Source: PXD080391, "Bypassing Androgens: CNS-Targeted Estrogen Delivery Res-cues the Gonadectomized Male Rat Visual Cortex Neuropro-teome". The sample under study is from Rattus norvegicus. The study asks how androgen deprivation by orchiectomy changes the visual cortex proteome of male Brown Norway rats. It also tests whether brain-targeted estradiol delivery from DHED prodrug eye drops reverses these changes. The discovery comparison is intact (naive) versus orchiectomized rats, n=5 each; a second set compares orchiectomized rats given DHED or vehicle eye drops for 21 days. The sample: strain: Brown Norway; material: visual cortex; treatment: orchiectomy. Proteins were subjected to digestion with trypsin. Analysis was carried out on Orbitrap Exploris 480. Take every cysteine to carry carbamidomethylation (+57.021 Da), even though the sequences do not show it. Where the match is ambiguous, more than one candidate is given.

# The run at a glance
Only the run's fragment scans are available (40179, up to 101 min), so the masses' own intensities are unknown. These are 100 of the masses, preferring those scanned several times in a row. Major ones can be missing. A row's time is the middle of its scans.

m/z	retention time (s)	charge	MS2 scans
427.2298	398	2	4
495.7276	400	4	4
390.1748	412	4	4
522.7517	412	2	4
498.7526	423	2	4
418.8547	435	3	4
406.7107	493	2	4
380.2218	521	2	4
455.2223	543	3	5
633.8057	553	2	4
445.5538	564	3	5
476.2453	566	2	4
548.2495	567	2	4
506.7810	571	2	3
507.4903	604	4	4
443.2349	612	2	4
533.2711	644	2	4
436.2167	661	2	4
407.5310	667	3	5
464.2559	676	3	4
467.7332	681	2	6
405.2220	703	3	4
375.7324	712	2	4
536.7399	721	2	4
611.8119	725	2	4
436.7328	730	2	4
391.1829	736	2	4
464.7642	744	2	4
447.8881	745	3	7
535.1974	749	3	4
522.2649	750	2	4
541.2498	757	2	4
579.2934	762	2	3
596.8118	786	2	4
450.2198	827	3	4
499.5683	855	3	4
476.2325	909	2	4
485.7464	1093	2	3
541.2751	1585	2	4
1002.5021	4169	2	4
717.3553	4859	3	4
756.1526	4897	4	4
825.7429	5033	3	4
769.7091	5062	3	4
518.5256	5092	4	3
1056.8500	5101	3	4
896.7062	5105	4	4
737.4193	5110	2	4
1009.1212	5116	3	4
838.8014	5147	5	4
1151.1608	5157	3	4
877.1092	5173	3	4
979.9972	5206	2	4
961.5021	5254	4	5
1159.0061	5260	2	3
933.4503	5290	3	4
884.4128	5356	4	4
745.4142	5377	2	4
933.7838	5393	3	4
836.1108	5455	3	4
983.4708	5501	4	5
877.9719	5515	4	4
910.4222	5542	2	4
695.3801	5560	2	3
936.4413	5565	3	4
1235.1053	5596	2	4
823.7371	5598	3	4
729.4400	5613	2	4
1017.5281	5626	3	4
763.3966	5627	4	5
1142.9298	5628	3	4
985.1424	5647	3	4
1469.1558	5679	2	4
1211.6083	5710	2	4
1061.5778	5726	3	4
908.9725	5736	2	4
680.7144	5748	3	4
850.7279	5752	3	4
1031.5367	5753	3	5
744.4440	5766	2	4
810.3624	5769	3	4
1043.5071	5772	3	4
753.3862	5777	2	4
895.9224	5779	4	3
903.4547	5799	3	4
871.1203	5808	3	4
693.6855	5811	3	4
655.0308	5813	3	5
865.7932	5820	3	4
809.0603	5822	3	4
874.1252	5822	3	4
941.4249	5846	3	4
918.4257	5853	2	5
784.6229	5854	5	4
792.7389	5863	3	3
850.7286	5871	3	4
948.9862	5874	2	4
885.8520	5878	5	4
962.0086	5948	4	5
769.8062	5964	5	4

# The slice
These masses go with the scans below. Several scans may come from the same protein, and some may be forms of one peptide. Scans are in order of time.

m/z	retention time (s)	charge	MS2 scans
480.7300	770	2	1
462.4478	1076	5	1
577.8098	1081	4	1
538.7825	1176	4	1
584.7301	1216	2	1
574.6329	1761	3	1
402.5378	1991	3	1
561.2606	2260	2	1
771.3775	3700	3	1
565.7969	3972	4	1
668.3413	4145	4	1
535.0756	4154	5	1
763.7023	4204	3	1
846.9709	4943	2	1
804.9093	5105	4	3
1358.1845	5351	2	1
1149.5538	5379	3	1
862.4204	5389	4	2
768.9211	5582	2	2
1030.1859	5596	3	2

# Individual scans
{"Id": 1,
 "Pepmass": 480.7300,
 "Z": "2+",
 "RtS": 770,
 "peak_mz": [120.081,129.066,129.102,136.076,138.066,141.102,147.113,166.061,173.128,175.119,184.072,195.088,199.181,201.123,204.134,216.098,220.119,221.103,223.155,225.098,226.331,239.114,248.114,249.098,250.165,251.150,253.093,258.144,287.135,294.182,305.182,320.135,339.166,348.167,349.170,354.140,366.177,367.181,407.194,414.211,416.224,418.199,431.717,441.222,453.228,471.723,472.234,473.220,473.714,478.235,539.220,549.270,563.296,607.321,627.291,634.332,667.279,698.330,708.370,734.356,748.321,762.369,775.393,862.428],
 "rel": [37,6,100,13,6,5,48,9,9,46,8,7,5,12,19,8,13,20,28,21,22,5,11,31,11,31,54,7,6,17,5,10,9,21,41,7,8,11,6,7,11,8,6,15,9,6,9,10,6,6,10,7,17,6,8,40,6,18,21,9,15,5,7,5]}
Peak assignments: {"147.113": "y1", "294.182": "y2", "607.321": "y5", "708.370": "y6", "253.093": "b2", "354.140": "b3", "539.220": "b5", "667.279": "b6", "129.102": "y1-H2O", "414.211": "y7-H2O++", "225.098": "a2", "471.723": "prec-H2O++", "287.135": "TNA internal", "120.081": "imm. F"}
Likeliest peptide: DHTNAQFK (0.99)
Protein: NADH dehydrogenase [ubiquinone] iron-sulfur protein 3, mitochondrial (Ndufs3, D3ZG43)

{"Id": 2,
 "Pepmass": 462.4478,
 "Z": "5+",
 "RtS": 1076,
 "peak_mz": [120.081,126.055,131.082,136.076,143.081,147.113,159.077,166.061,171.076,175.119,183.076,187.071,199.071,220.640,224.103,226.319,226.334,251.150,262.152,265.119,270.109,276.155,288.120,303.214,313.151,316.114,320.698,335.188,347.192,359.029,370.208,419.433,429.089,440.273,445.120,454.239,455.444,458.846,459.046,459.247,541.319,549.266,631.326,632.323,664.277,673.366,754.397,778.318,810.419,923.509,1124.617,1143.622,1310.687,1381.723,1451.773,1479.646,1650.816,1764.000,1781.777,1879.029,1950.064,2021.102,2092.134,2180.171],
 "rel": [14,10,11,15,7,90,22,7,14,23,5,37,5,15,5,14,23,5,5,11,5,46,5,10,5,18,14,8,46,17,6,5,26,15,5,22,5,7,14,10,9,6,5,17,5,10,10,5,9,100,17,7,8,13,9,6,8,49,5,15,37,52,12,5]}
Peak assignments: {"175.119": "y1", "303.214": "y2", "440.273": "y3", "220.640": "y3++", "541.319": "y4", "320.698": "y5++", "1764.000": "y15", "1879.029": "y16", "1950.064": "y17", "2021.102": "y18", "2092.134": "y19", "288.120": "b3", "199.071": "b2-H2O", "270.109": "b3-H2O", "1650.816": "b16-H2O", "458.846": "prec-H2O^5", "459.046": "prec-NH3^5", "459.247": "prec-NH3^5 13C"}
Likeliest peptide: ESAAADKRPTVRPSSDVTHKR (0.99)
Protein: NADH dehydrogenase [ubiquinone] iron-sulfur protein 3, mitochondrial (Ndufs3, D3ZG43)

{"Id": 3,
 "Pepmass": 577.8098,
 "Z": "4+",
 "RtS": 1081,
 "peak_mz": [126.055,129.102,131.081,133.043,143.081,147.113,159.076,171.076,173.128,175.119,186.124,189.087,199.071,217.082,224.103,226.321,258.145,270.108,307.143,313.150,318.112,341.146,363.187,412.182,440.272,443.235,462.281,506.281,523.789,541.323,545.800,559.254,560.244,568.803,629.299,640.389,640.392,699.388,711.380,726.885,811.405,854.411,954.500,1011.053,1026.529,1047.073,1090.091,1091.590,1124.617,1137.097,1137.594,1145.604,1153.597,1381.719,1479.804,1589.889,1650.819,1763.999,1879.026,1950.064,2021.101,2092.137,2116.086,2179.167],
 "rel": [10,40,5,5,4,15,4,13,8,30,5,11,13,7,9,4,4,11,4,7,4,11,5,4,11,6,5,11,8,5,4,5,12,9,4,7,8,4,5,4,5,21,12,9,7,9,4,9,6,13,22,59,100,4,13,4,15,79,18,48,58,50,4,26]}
The same neutral mass as scan 2, at another charge and at about the same time. Recurring here: scan 2's y1, y3, y4, y15, y16, y17, y18 and y19.
Peak assignments: {"175.119": "y1", "440.272": "y3", "541.323": "y4", "640.389": "y5", "1026.529": "y9", "1479.804": "y13", "1763.999": "y15", "1879.026": "y16", "1950.064": "y17", "2021.101": "y18", "1011.053": "y18++", "2092.137": "y19", "523.789": "y19++++", "2179.167": "y20", "1090.091": "y20++", "217.082": "b2", "199.071": "b2-H2O", "270.108": "b3-H2O", "341.146": "b4-H2O", "412.182": "b5-H2O", "811.405": "b8-H2O", "1650.819": "b16-H2O", "2116.086": "b20-H2O", "189.087": "a2", "131.081": "SA-CO internal", "143.081": "AA internal", "159.076": "SA internal"}
Likeliest peptide: ESAAADKRPTVRPSSDVTHKR (0.99)
Protein: NADH dehydrogenase [ubiquinone] iron-sulfur protein 3, mitochondrial (Ndufs3, D3ZG43)

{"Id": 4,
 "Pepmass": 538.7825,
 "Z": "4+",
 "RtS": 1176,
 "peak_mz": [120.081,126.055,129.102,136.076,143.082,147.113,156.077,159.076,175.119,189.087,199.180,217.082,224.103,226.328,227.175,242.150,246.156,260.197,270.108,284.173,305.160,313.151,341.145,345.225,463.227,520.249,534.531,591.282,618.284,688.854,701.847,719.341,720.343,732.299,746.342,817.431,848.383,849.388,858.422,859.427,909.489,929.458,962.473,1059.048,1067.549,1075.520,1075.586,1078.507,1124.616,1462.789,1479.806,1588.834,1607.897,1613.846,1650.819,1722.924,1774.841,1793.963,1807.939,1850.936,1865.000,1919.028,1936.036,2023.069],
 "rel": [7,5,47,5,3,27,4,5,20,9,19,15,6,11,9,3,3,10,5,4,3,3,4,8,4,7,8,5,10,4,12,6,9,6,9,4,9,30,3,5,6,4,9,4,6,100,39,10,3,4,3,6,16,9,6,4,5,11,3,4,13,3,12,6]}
Against scan 2, the neutral mass is about 156.10 Da lighter. Shifted by that mass: that scan's y2 to 147.113 (y1 here), y3 to 284.173 (y2 here), y15 to 1607.897 (y14 here), y16 to 1722.924 (y15 here), y17 to 1793.963 (y16 here).
Peak assignments: {"147.113": "y1", "284.173": "y2", "1479.806": "y13", "1607.897": "y14", "1722.924": "y15", "1793.963": "y16", "1865.000": "y17", "1936.036": "y18", "2023.069": "y19", "217.082": "b2", "129.102": "y1-H2O", "1462.789": "y13-NH3", "270.108": "b3-H2O", "341.145": "b4-H2O", "1650.819": "b16-H2O", "1850.936": "b18-H2O", "189.087": "a2", "534.531": "prec-NH3++++"}
Likeliest peptide: ESAAADKRPTVRPSSDVTHK (0.90)
Protein: NADH dehydrogenase [ubiquinone] iron-sulfur protein 3, mitochondrial (Ndufs3, D3ZG43)

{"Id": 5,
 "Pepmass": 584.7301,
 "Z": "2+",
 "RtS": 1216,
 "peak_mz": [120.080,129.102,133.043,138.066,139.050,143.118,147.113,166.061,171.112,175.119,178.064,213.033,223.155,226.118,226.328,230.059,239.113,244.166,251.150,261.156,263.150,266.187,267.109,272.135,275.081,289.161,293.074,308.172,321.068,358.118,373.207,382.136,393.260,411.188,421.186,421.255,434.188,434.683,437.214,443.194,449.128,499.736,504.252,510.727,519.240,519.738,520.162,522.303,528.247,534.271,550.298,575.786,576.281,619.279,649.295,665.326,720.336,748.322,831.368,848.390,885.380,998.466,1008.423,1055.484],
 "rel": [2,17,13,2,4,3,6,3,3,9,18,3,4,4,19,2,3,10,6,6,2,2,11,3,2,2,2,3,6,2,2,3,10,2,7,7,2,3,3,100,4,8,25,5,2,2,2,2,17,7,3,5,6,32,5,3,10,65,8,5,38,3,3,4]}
Peak assignments: {"147.113": "y1", "261.156": "y2", "421.186": "y3", "534.271": "y4", "649.295": "y5", "720.336": "y6", "848.390": "y7", "1008.423": "y8", "321.068": "b2", "449.128": "b3", "520.162": "b4", "129.102": "y1-H2O", "831.368": "y7-NH3", "133.043": "a1", "293.074": "a2"}
Likeliest peptide: CCQADLCNK (0.90)
Protein: CD59 glycoprotein (Cd59, P27274)
Likely co-fragmented peptide: LGIHEDSQNR (2+, m/z 584.79): b2 171.112, y1 175.119, y2 289.161, b4 421.255, y4 504.252, b5 550.298, y5 619.279, b6 665.326, y6 748.322, y7 885.380, y8 998.466, y9 1055.484

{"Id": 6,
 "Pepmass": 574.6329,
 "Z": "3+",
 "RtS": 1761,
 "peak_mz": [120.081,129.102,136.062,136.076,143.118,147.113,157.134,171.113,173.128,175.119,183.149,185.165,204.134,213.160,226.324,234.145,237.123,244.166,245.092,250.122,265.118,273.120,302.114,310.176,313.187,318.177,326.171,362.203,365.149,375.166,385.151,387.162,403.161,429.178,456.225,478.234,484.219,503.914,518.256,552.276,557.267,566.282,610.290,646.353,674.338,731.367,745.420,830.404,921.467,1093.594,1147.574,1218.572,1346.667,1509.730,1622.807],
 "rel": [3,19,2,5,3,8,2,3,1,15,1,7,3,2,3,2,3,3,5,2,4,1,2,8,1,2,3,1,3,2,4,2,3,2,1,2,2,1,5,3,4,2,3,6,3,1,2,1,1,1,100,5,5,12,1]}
Peak assignments: {"175.119": "y1", "731.367": "y7", "552.276": "y10++", "1218.572": "y11", "1346.667": "y12", "1509.730": "y13", "503.914": "y13+++", "1622.807": "y14", "213.160": "b2", "310.176": "b5++", "273.120": "y2-NH3", "237.123": "y4-NH3++", "185.165": "a2", "136.076": "imm. Y"}
Likeliest peptide: VIYKDSERPSGISDR (0.99)
Protein: Ig-like domain-containing protein (A0ABK0M0X0)

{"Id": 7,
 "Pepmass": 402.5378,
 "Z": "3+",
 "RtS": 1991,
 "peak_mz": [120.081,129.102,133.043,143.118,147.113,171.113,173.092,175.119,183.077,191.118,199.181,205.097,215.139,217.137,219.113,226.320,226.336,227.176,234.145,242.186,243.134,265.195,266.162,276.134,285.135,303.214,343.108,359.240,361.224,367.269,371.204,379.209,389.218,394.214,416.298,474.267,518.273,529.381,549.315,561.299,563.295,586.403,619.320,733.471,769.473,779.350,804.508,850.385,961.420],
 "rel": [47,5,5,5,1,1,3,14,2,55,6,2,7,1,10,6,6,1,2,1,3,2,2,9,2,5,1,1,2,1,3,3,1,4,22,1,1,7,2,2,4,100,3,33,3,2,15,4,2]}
Peak assignments: {"234.145": "y2", "371.204": "y3", "518.273": "y4", "619.320": "y5", "779.350": "y6", "850.385": "y7", "227.176": "b2", "961.420": "y8-H2O", "199.181": "a2", "120.081": "imm. F", "133.043": "imm. C(cam)"}
Likeliest peptide: LLEACTFHKS (0.99)
Protein: Serotransferrin (Tf, P12346)
Likely co-fragmented peptide: AFGILKR (2+, m/z 402.76): y1 175.119, b2 219.113, b3 276.134, y2 303.214, b4 389.218, y3 416.298, y4 529.381, y5 586.403, y6 733.471

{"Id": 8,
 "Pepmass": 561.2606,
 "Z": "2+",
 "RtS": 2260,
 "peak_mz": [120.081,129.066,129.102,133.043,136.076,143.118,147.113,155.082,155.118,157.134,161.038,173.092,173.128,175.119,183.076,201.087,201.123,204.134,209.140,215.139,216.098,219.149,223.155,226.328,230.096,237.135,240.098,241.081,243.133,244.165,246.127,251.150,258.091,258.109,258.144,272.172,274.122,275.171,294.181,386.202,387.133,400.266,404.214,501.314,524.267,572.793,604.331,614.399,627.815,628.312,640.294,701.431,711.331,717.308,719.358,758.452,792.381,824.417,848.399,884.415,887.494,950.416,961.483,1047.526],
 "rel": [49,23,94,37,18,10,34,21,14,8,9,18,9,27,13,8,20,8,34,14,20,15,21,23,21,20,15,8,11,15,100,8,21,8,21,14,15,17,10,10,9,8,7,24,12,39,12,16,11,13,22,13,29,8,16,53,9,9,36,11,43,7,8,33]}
Peak assignments: {"147.113": "y1", "275.171": "y2", "404.214": "y3", "604.331": "y5", "719.358": "y6", "848.399": "y7", "961.483": "y8", "274.122": "b2", "129.102": "y1-H2O", "258.144": "y2-NH3", "386.202": "y3-H2O", "133.043": "a1", "246.127": "a2"}
Likeliest peptide: CLEDSLEQK (0.99)
Protein: Reticulon-4 (Rtn4, Q9JK11)
Likely co-fragmented peptide: EAEEKAALEQPCEGSLTRPK (4+, m/z 561.53): b2 201.087, y2 244.165, y3 400.266, y4 501.314, y5 614.399, y6 701.431, y7 758.452, y8 887.494, y9 1047.526

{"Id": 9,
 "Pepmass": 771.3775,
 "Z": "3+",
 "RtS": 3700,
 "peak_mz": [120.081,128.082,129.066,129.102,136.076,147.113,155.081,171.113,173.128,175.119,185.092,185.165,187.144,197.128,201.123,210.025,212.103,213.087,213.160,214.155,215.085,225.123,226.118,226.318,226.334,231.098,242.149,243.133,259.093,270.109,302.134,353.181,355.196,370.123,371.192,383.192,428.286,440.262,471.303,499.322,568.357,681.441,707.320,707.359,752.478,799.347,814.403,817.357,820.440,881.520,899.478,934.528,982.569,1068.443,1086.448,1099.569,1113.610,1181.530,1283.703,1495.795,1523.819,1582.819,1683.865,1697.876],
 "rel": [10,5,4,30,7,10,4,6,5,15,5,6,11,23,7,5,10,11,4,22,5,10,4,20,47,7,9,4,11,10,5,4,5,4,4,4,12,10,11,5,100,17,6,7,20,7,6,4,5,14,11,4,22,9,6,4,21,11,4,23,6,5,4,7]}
Peak assignments: none
Likeliest peptide: unassigned

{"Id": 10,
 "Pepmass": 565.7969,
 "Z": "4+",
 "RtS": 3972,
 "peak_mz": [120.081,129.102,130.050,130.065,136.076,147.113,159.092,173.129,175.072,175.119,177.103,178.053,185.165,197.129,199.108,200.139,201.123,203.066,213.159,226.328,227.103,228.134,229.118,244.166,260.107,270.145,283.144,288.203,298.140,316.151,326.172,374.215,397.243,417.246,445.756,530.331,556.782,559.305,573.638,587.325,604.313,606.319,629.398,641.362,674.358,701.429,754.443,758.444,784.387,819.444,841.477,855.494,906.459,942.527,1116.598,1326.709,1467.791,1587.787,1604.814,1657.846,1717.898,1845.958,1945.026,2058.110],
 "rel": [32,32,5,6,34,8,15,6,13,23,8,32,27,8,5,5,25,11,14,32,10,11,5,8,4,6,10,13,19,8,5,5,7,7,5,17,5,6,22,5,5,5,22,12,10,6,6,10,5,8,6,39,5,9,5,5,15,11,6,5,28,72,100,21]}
Peak assignments: {"175.119": "y1", "288.203": "y2", "445.756": "y7++", "1116.598": "y9", "1604.814": "y13", "1717.898": "y14", "1845.958": "y15", "1945.026": "y16", "2058.110": "y17", "203.066": "b2", "316.151": "b3", "1326.709": "y11-NH3", "1587.787": "y13-NH3", "298.140": "b3-H2O", "175.072": "a2", "120.081": "imm. F"}
Likeliest peptide: DSIVQLCTARPERPMAFLR (0.99)
Protein: cAMP-dependent protein kinase type I-alpha regulatory subunit (Prkar1a, P09456)
Likely co-fragmented peptide: AKLEQALSPEVLELR (3+, m/z 565.99): b2 200.139, y3 417.246, y4 530.331, y5 629.398, b6 641.362, b7 754.443, y6 758.444, b8 841.477, y7 855.494, y8 942.527

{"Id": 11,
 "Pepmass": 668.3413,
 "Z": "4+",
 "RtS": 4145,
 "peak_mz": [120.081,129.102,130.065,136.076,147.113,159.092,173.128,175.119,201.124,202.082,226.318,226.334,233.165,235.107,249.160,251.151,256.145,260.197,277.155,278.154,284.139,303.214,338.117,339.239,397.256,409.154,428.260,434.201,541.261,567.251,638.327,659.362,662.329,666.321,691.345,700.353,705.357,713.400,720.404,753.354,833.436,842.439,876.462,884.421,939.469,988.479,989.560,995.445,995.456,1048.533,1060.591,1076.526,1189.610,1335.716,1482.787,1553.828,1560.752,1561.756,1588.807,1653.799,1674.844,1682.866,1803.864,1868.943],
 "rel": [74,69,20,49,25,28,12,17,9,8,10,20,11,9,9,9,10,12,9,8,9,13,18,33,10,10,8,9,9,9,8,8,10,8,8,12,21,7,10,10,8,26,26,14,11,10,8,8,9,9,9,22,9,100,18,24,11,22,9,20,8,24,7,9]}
Peak assignments: {"147.113": "y1", "260.197": "y2", "397.256": "y3", "720.404": "y6", "1335.716": "y11", "1482.787": "y12", "1553.828": "y13", "1682.866": "y14", "1868.943": "y15", "705.357": "b6", "129.102": "y1-H2O", "659.362": "y11-H2O++", "202.082": "NS internal", "235.107": "AY internal", "251.151": "HL internal", "256.145": "PW-CO internal", "284.139": "PW internal", "120.081": "imm. F", "136.076": "imm. Y", "159.092": "imm. W"}
Likeliest peptide: KFDLNSPWEAFPAYRQPPEHLK (0.90)
Protein: NADH dehydrogenase [ubiquinone] iron-sulfur protein 3, mitochondrial (Ndufs3, D3ZG43)

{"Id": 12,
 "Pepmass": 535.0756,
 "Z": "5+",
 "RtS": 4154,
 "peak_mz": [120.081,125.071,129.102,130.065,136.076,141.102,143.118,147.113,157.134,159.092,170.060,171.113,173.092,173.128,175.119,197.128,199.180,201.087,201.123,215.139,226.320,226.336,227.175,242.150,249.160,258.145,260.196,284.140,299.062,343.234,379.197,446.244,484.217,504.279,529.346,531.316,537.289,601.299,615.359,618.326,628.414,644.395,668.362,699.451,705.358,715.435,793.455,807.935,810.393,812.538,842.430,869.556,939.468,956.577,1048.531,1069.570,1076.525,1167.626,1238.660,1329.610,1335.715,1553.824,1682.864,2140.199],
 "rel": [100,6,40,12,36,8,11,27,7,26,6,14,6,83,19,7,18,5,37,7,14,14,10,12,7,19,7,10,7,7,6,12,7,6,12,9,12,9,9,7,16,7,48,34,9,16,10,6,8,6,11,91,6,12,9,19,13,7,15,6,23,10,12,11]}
Peak assignments: {"147.113": "y1", "260.196": "y2", "1167.626": "y9", "1238.660": "y10", "1335.715": "y11", "668.362": "y11++", "1553.824": "y13", "1682.864": "y14", "504.279": "b4", "618.326": "b5", "705.358": "b6", "129.102": "y1-H2O", "601.299": "b5-NH3", "484.217": "PWEA internal", "120.081": "imm. F", "136.076": "imm. Y", "159.092": "imm. W"}
Likeliest peptide: KFDLNSPWEAFPAYRQPPEHLK with an M+1 precursor (0.90)
Protein: NADH dehydrogenase [ubiquinone] iron-sulfur protein 3, mitochondrial (Ndufs3, D3ZG43)

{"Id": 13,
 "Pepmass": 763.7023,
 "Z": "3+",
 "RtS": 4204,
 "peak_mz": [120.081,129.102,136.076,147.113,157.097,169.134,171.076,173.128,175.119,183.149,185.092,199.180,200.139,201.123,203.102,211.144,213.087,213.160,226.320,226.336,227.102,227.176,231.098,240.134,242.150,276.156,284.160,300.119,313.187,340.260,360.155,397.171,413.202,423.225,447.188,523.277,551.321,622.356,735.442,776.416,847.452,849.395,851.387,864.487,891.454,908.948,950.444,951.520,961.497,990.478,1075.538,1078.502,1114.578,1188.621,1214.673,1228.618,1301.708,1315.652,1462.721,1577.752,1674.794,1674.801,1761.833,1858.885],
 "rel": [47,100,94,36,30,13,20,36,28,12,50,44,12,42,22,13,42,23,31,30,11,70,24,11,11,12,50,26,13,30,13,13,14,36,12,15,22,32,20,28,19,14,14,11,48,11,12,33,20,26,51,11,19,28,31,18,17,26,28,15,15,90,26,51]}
Peak assignments: {"147.113": "y1", "276.156": "y2", "423.225": "y3", "551.321": "y4", "622.356": "y5", "735.442": "y6", "864.487": "y7", "951.520": "y8", "1114.578": "y9", "1228.618": "y10", "1315.652": "y11", "1462.721": "y12", "1577.752": "y13", "1674.801": "y14", "1761.833": "y15", "1858.885": "y16", "201.123": "b2", "129.102": "y1-H2O", "847.452": "y7-NH3", "284.160": "b3-H2O", "413.202": "b4-H2O", "173.128": "a2", "157.097": "PS-CO internal", "185.092": "PS internal", "200.139": "AK internal", "203.102": "TE-CO internal", "213.087": "PD internal", "227.102": "EP internal", "231.098": "TE internal", "300.119": "SPD internal", "360.155": "PDF internal", "397.171": "PSPD internal", "447.188": "SPDF internal", "120.081": "imm. F", "136.076": "imm. Y"}
Likeliest peptide: LSTEPSPDFSNYSEIAKFEK (0.99)
Protein: Reticulon-4 (Rtn4, Q9JK11)

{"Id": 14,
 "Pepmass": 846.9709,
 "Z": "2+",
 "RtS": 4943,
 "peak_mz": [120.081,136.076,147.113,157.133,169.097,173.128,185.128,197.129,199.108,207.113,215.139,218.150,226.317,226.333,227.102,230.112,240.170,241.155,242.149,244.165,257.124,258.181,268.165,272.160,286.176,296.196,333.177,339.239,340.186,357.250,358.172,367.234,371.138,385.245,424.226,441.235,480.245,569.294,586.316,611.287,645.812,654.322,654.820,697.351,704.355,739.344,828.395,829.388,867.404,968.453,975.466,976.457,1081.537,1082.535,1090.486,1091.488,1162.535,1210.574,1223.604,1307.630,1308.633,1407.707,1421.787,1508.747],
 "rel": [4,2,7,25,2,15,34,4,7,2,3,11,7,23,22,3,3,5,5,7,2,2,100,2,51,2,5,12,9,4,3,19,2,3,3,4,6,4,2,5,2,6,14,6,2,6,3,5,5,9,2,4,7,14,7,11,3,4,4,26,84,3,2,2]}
Peak assignments: {"147.113": "y1", "244.165": "y2", "357.250": "y3", "385.245": "y7++", "1223.604": "b11", "339.239": "y3-H2O", "120.081": "imm. F", "136.076": "imm. Y"}
Likeliest peptide: RLSAFGEYVAEILPK (0.90)
Protein: NADH dehydrogenase [ubiquinone] iron-sulfur protein 3, mitochondrial (Ndufs3, D3ZG43)
Likely co-fragmented peptide: ALTVPELTQQMFDAK (2+, m/z 846.44): b2 185.128, y2 218.150, b3 286.176, y3 333.177, y4 480.245, y5 611.287, y6 739.344, y7 867.404, y8 968.453, y9 1081.537, y10 1210.574, y11 1307.630

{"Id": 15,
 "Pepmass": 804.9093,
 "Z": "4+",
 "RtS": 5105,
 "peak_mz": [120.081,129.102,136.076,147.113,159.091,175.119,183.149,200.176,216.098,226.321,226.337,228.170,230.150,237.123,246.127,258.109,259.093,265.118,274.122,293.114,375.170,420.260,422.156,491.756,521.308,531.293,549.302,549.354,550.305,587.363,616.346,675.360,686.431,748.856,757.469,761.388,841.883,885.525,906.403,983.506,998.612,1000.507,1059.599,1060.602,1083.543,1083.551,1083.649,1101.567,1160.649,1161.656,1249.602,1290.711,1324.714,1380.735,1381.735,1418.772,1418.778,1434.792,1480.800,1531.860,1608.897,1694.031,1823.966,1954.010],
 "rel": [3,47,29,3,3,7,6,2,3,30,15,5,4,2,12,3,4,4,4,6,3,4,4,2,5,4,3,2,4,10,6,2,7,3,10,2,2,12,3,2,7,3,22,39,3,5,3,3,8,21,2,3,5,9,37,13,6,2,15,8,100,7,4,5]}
Peak assignments: {"147.113": "y1", "587.363": "y5", "686.431": "y6", "757.469": "y7", "885.525": "y8", "998.612": "y9", "1290.711": "y11", "1418.772": "y13", "1531.860": "y14", "1823.966": "y16", "274.122": "b2", "375.170": "b3", "616.346": "b5", "1000.507": "b9", "1101.567": "b10", "129.102": "y1-H2O", "491.756": "b9-H2O++", "1083.551": "b10-H2O", "246.127": "a2", "258.109": "GAE internal", "422.156": "YEE internal", "136.076": "imm. Y"}
Likeliest peptide: CLTKLPEGTTYEEYLGAEYLQAVGNIRK (0.99)
Protein: Serotransferrin (Tf, P12346)
Likely co-fragmented peptide: KVGYTPDWIFLLR (2+, m/z 804.45): y1 175.119, b2 228.170, b5 549.302, b7 761.388, y8 1059.599, y9 1160.649, y11 1380.735

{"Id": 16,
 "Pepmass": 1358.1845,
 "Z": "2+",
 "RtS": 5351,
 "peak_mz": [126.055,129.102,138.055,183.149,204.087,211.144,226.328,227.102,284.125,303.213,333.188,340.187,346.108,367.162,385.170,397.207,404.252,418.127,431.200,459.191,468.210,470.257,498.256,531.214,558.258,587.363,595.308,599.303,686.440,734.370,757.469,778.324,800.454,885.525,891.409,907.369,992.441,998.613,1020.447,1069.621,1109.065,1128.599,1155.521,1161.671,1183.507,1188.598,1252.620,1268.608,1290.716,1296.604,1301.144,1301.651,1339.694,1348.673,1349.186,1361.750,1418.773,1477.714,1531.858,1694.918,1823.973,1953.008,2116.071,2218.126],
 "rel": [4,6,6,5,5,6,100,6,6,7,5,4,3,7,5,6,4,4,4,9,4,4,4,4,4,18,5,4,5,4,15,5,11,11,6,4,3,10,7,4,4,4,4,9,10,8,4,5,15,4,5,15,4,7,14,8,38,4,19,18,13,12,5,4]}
Peak assignments: {"303.213": "y2", "587.363": "y5", "757.469": "y7", "885.525": "y8", "998.613": "y9", "1161.671": "y10", "1290.716": "y11", "1361.750": "y12", "1418.773": "y13", "1531.858": "y14", "1694.918": "y15", "1823.973": "y16", "1953.008": "y17", "2116.071": "y18", "1109.065": "y19++", "1252.620": "y22++", "1301.144": "y23++", "211.144": "b2", "340.187": "b3", "397.207": "b4", "498.256": "b5", "599.303": "b6", "891.409": "b8", "1020.447": "b9", "1183.507": "b10", "1296.604": "b11", "129.102": "y1-H2O", "183.149": "a2", "470.257": "a5", "1155.521": "a10", "1268.608": "a11", "1348.673": "prec-H2O++", "1349.186": "prec-NH3++", "227.102": "PE internal", "284.125": "PEG internal", "385.170": "PEGT internal", "1301.651": "y23++ 13C"}
Likeliest peptide: LPEGTTYEEYLGAEYLQAVGNIRK with an M+1 precursor (0.99)
Protein: Serotransferrin (Tf, P12346)

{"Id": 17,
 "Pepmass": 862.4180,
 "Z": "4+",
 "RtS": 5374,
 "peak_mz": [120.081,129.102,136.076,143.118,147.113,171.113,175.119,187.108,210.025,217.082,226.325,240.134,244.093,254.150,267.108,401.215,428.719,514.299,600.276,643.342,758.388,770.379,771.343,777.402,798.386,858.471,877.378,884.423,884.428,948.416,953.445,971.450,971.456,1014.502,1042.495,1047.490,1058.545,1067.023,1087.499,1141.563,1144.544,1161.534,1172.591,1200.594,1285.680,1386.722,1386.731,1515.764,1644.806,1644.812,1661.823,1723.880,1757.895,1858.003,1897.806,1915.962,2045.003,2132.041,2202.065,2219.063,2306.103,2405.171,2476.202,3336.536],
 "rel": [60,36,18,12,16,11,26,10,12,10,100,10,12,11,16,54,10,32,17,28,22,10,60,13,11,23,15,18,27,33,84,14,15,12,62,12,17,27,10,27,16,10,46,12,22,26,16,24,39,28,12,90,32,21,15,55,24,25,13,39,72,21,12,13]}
Peak assignments: {"175.119": "y1", "401.215": "y3", "514.299": "y4", "643.342": "y5", "858.471": "y7", "1058.545": "y9", "1172.591": "y10", "1285.680": "y11", "1386.722": "y12", "1515.764": "y13", "758.388": "y13++", "1644.806": "y14", "1757.895": "y15", "1915.962": "y17", "2045.003": "y18", "2132.041": "y19", "2219.063": "y20", "2306.103": "y21", "2405.171": "y22", "2476.202": "y23", "267.108": "b2", "600.276": "b5", "771.343": "b7", "884.428": "b8", "971.456": "b9", "1042.495": "b10", "1141.563": "b11", "1014.502": "y18-NH3++", "1144.544": "y21-H2O++", "953.445": "b9-H2O", "143.118": "LG-CO internal", "171.113": "LG internal", "187.108": "VS internal", "217.082": "SE internal", "244.093": "NE internal", "136.076": "imm. Y"}
Likeliest peptide: EHGYLGNLSAVSSSEGTIEETLNEASKELPER (0.75) / HEGYLGNLSAVSSSEGTIEETLNEASKELPER (0.20)
Two adjacent residues could be the other way round.
Protein: Reticulon-4 (Rtn4, Q9JK11), if the peptide is right

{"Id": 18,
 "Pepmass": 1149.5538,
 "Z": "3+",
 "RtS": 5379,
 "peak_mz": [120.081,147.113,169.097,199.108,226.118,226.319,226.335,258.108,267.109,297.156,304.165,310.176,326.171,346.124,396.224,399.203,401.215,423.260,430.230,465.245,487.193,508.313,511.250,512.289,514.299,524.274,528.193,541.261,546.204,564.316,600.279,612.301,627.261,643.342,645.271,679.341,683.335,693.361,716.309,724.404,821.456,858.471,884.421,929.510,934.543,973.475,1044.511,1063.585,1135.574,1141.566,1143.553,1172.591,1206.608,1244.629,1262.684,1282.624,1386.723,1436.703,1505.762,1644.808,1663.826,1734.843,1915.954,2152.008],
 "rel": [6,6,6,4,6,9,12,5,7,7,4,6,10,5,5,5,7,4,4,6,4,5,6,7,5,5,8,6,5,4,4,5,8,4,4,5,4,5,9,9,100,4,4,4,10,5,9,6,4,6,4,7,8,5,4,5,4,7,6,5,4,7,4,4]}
Peak assignments: {"304.165": "y2", "401.215": "y3", "514.299": "y4", "643.342": "y5", "858.471": "y7", "929.510": "y8", "1172.591": "y10", "1386.723": "y12", "1644.808": "y14", "1915.954": "y17", "267.109": "b2", "487.193": "b4", "600.279": "b5", "884.421": "b8", "1141.566": "b11", "1143.553": "prec-H2O+++"}
Likeliest peptide: EHGYLGNLSAVSSSEGTIEETLNEASKELPER (0.90)
Protein: Reticulon-4 (Rtn4, Q9JK11)

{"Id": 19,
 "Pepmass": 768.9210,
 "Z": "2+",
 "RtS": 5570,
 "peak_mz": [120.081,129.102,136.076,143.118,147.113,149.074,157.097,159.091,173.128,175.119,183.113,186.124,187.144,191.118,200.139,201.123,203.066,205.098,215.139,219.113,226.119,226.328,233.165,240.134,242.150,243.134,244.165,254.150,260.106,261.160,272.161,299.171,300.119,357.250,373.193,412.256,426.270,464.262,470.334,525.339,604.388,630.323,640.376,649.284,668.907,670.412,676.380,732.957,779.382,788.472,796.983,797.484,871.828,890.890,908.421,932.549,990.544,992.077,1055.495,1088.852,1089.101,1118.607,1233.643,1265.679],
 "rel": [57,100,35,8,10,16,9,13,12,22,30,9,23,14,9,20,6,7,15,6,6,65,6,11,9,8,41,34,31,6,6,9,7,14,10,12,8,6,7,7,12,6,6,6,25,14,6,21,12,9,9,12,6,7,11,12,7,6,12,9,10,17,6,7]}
Against scan 14, this peptide measures about 156.10 Da lighter. Recurring here: scan 14's y1, y2 and y3.
Peak assignments: {"147.113": "y1", "244.165": "y2", "357.250": "y3", "470.334": "y4", "670.412": "y6", "932.549": "y8", "1118.607": "y10", "1265.679": "y11", "201.123": "b2", "272.161": "b3", "129.102": "y1-H2O", "183.113": "b2-H2O", "254.150": "b3-H2O", "173.128": "a2", "120.081": "imm. F", "136.076": "imm. Y"}
Likeliest peptide: LSAFGEYVAEILPK (0.99)
Protein: NADH dehydrogenase [ubiquinone] iron-sulfur protein 3, mitochondrial (Ndufs3, D3ZG43)

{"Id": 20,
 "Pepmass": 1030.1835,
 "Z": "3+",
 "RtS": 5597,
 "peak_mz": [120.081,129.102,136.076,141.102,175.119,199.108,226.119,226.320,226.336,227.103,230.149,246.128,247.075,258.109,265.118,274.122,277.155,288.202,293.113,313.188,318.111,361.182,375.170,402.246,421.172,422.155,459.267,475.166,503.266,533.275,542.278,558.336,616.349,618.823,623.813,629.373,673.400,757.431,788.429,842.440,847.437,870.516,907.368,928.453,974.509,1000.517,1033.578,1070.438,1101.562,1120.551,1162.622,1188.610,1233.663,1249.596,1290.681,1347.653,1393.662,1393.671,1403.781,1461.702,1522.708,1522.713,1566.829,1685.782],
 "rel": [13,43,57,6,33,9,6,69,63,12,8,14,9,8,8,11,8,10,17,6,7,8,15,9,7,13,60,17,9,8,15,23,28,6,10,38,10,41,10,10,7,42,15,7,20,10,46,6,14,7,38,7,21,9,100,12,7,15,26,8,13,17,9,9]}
Against scan 15, this peptide measures about 128.08 Da lighter. The peaks in common include scan 15's b2, b3, b5, b9 and b10. Moved by the same mass: scan 15's y8 to 757.431 (y7 here), y9 to 870.516 (y8 here), y11 to 1162.622 (y10 here), y13 to 1290.681 (y12 here).
Peak assignments: {"175.119": "y1", "288.202": "y2", "402.246": "y3", "459.267": "y4", "558.336": "y5", "629.373": "y6", "757.431": "y7", "870.516": "y8", "1033.578": "y9", "1162.622": "y10", "1233.663": "y11", "1290.681": "y12", "1566.829": "y14", "274.122": "b2", "375.170": "b3", "503.266": "b4", "616.349": "b5", "842.440": "b7", "1000.517": "b9", "1101.562": "b10", "1393.671": "b12", "1522.708": "b13", "1685.782": "b14", "542.278": "b10-H2O++", "623.813": "b11-H2O++", "246.128": "a2", "199.108": "PE-CO internal", "227.103": "PE internal", "230.149": "TK internal", "258.109": "GAE internal", "265.118": "TY internal", "277.155": "YL internal", "293.113": "YE internal", "313.188": "LQA internal", "421.172": "GAEY internal", "422.155": "YEE internal", "136.076": "imm. Y"}
Likeliest peptide: CLTKLPEGTTYEEYLGAEYLQAVGNIR (0.99)
Protein: Serotransferrin (Tf, P12346)

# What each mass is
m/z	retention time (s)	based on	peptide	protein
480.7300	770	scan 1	DHTNAQFK	Ndufs3
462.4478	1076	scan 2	ESAAADKRPTVRPSSDVTHKR	Ndufs3
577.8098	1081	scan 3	ESAAADKRPTVRPSSDVTHKR	Ndufs3
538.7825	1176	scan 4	ESAAADKRPTVRPSSDVTHK	Ndufs3
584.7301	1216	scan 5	CCQADLCNK	Cd59
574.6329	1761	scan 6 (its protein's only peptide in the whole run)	VIYKDSERPSGISDR	Ig-like domain-containing protein (A0ABK0M0X0) (rests on one peptide)
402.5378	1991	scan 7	LLEACTFHKS	Tf
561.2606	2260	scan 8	CLEDSLEQK	Rtn4
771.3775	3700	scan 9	unlabelled	-
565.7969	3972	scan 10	DSIVQLCTARPERPMAFLR	Prkar1a
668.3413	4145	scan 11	KFDLNSPWEAFPAYRQPPEHLK	Ndufs3
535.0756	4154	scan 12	KFDLNSPWEAFPAYRQPPEHLK with an M+1 precursor	Ndufs3
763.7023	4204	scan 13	LSTEPSPDFSNYSEIAKFEK	Rtn4
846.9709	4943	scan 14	RLSAFGEYVAEILPK	Ndufs3
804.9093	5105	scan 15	CLTKLPEGTTYEEYLGAEYLQAVGNIRK	Tf
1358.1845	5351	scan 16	LPEGTTYEEYLGAEYLQAVGNIRK with an M+1 precursor	Tf
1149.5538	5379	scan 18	EHGYLGNLSAVSSSEGTIEETLNEASKELPER	Rtn4
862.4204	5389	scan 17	EHGYLGNLSAVSSSEGTIEETLNEASKELPER (uncertain)	Rtn4, if the peptide is right
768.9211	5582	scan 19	LSAFGEYVAEILPK	Ndufs3
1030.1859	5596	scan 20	CLTKLPEGTTYEEYLGAEYLQAVGNIR	Tf

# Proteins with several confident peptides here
- Scans 1, 2, 3, 4, 11, 12, 14 and 19: 6 peptides of NADH dehydrogenase [ubiquinone] iron-sulfur protein 3, mitochondrial (Ndufs3, D3ZG43). These scans cover residues 118-152, 183-190 and 313-334 of its 345 residues.
- Scans 7, 15, 16 and 20: 4 peptides of Serotransferrin (Tf, P12346). These scans cover residues 656-683 and 689-698 of its 698 residues.
- Scans 8, 13 and 18: 3 peptides of Reticulon-4 (Rtn4, Q9JK11). These scans cover residues 236-267, 403-411 and 684-703 of its 1163 residues. Scan 17 may belong here too.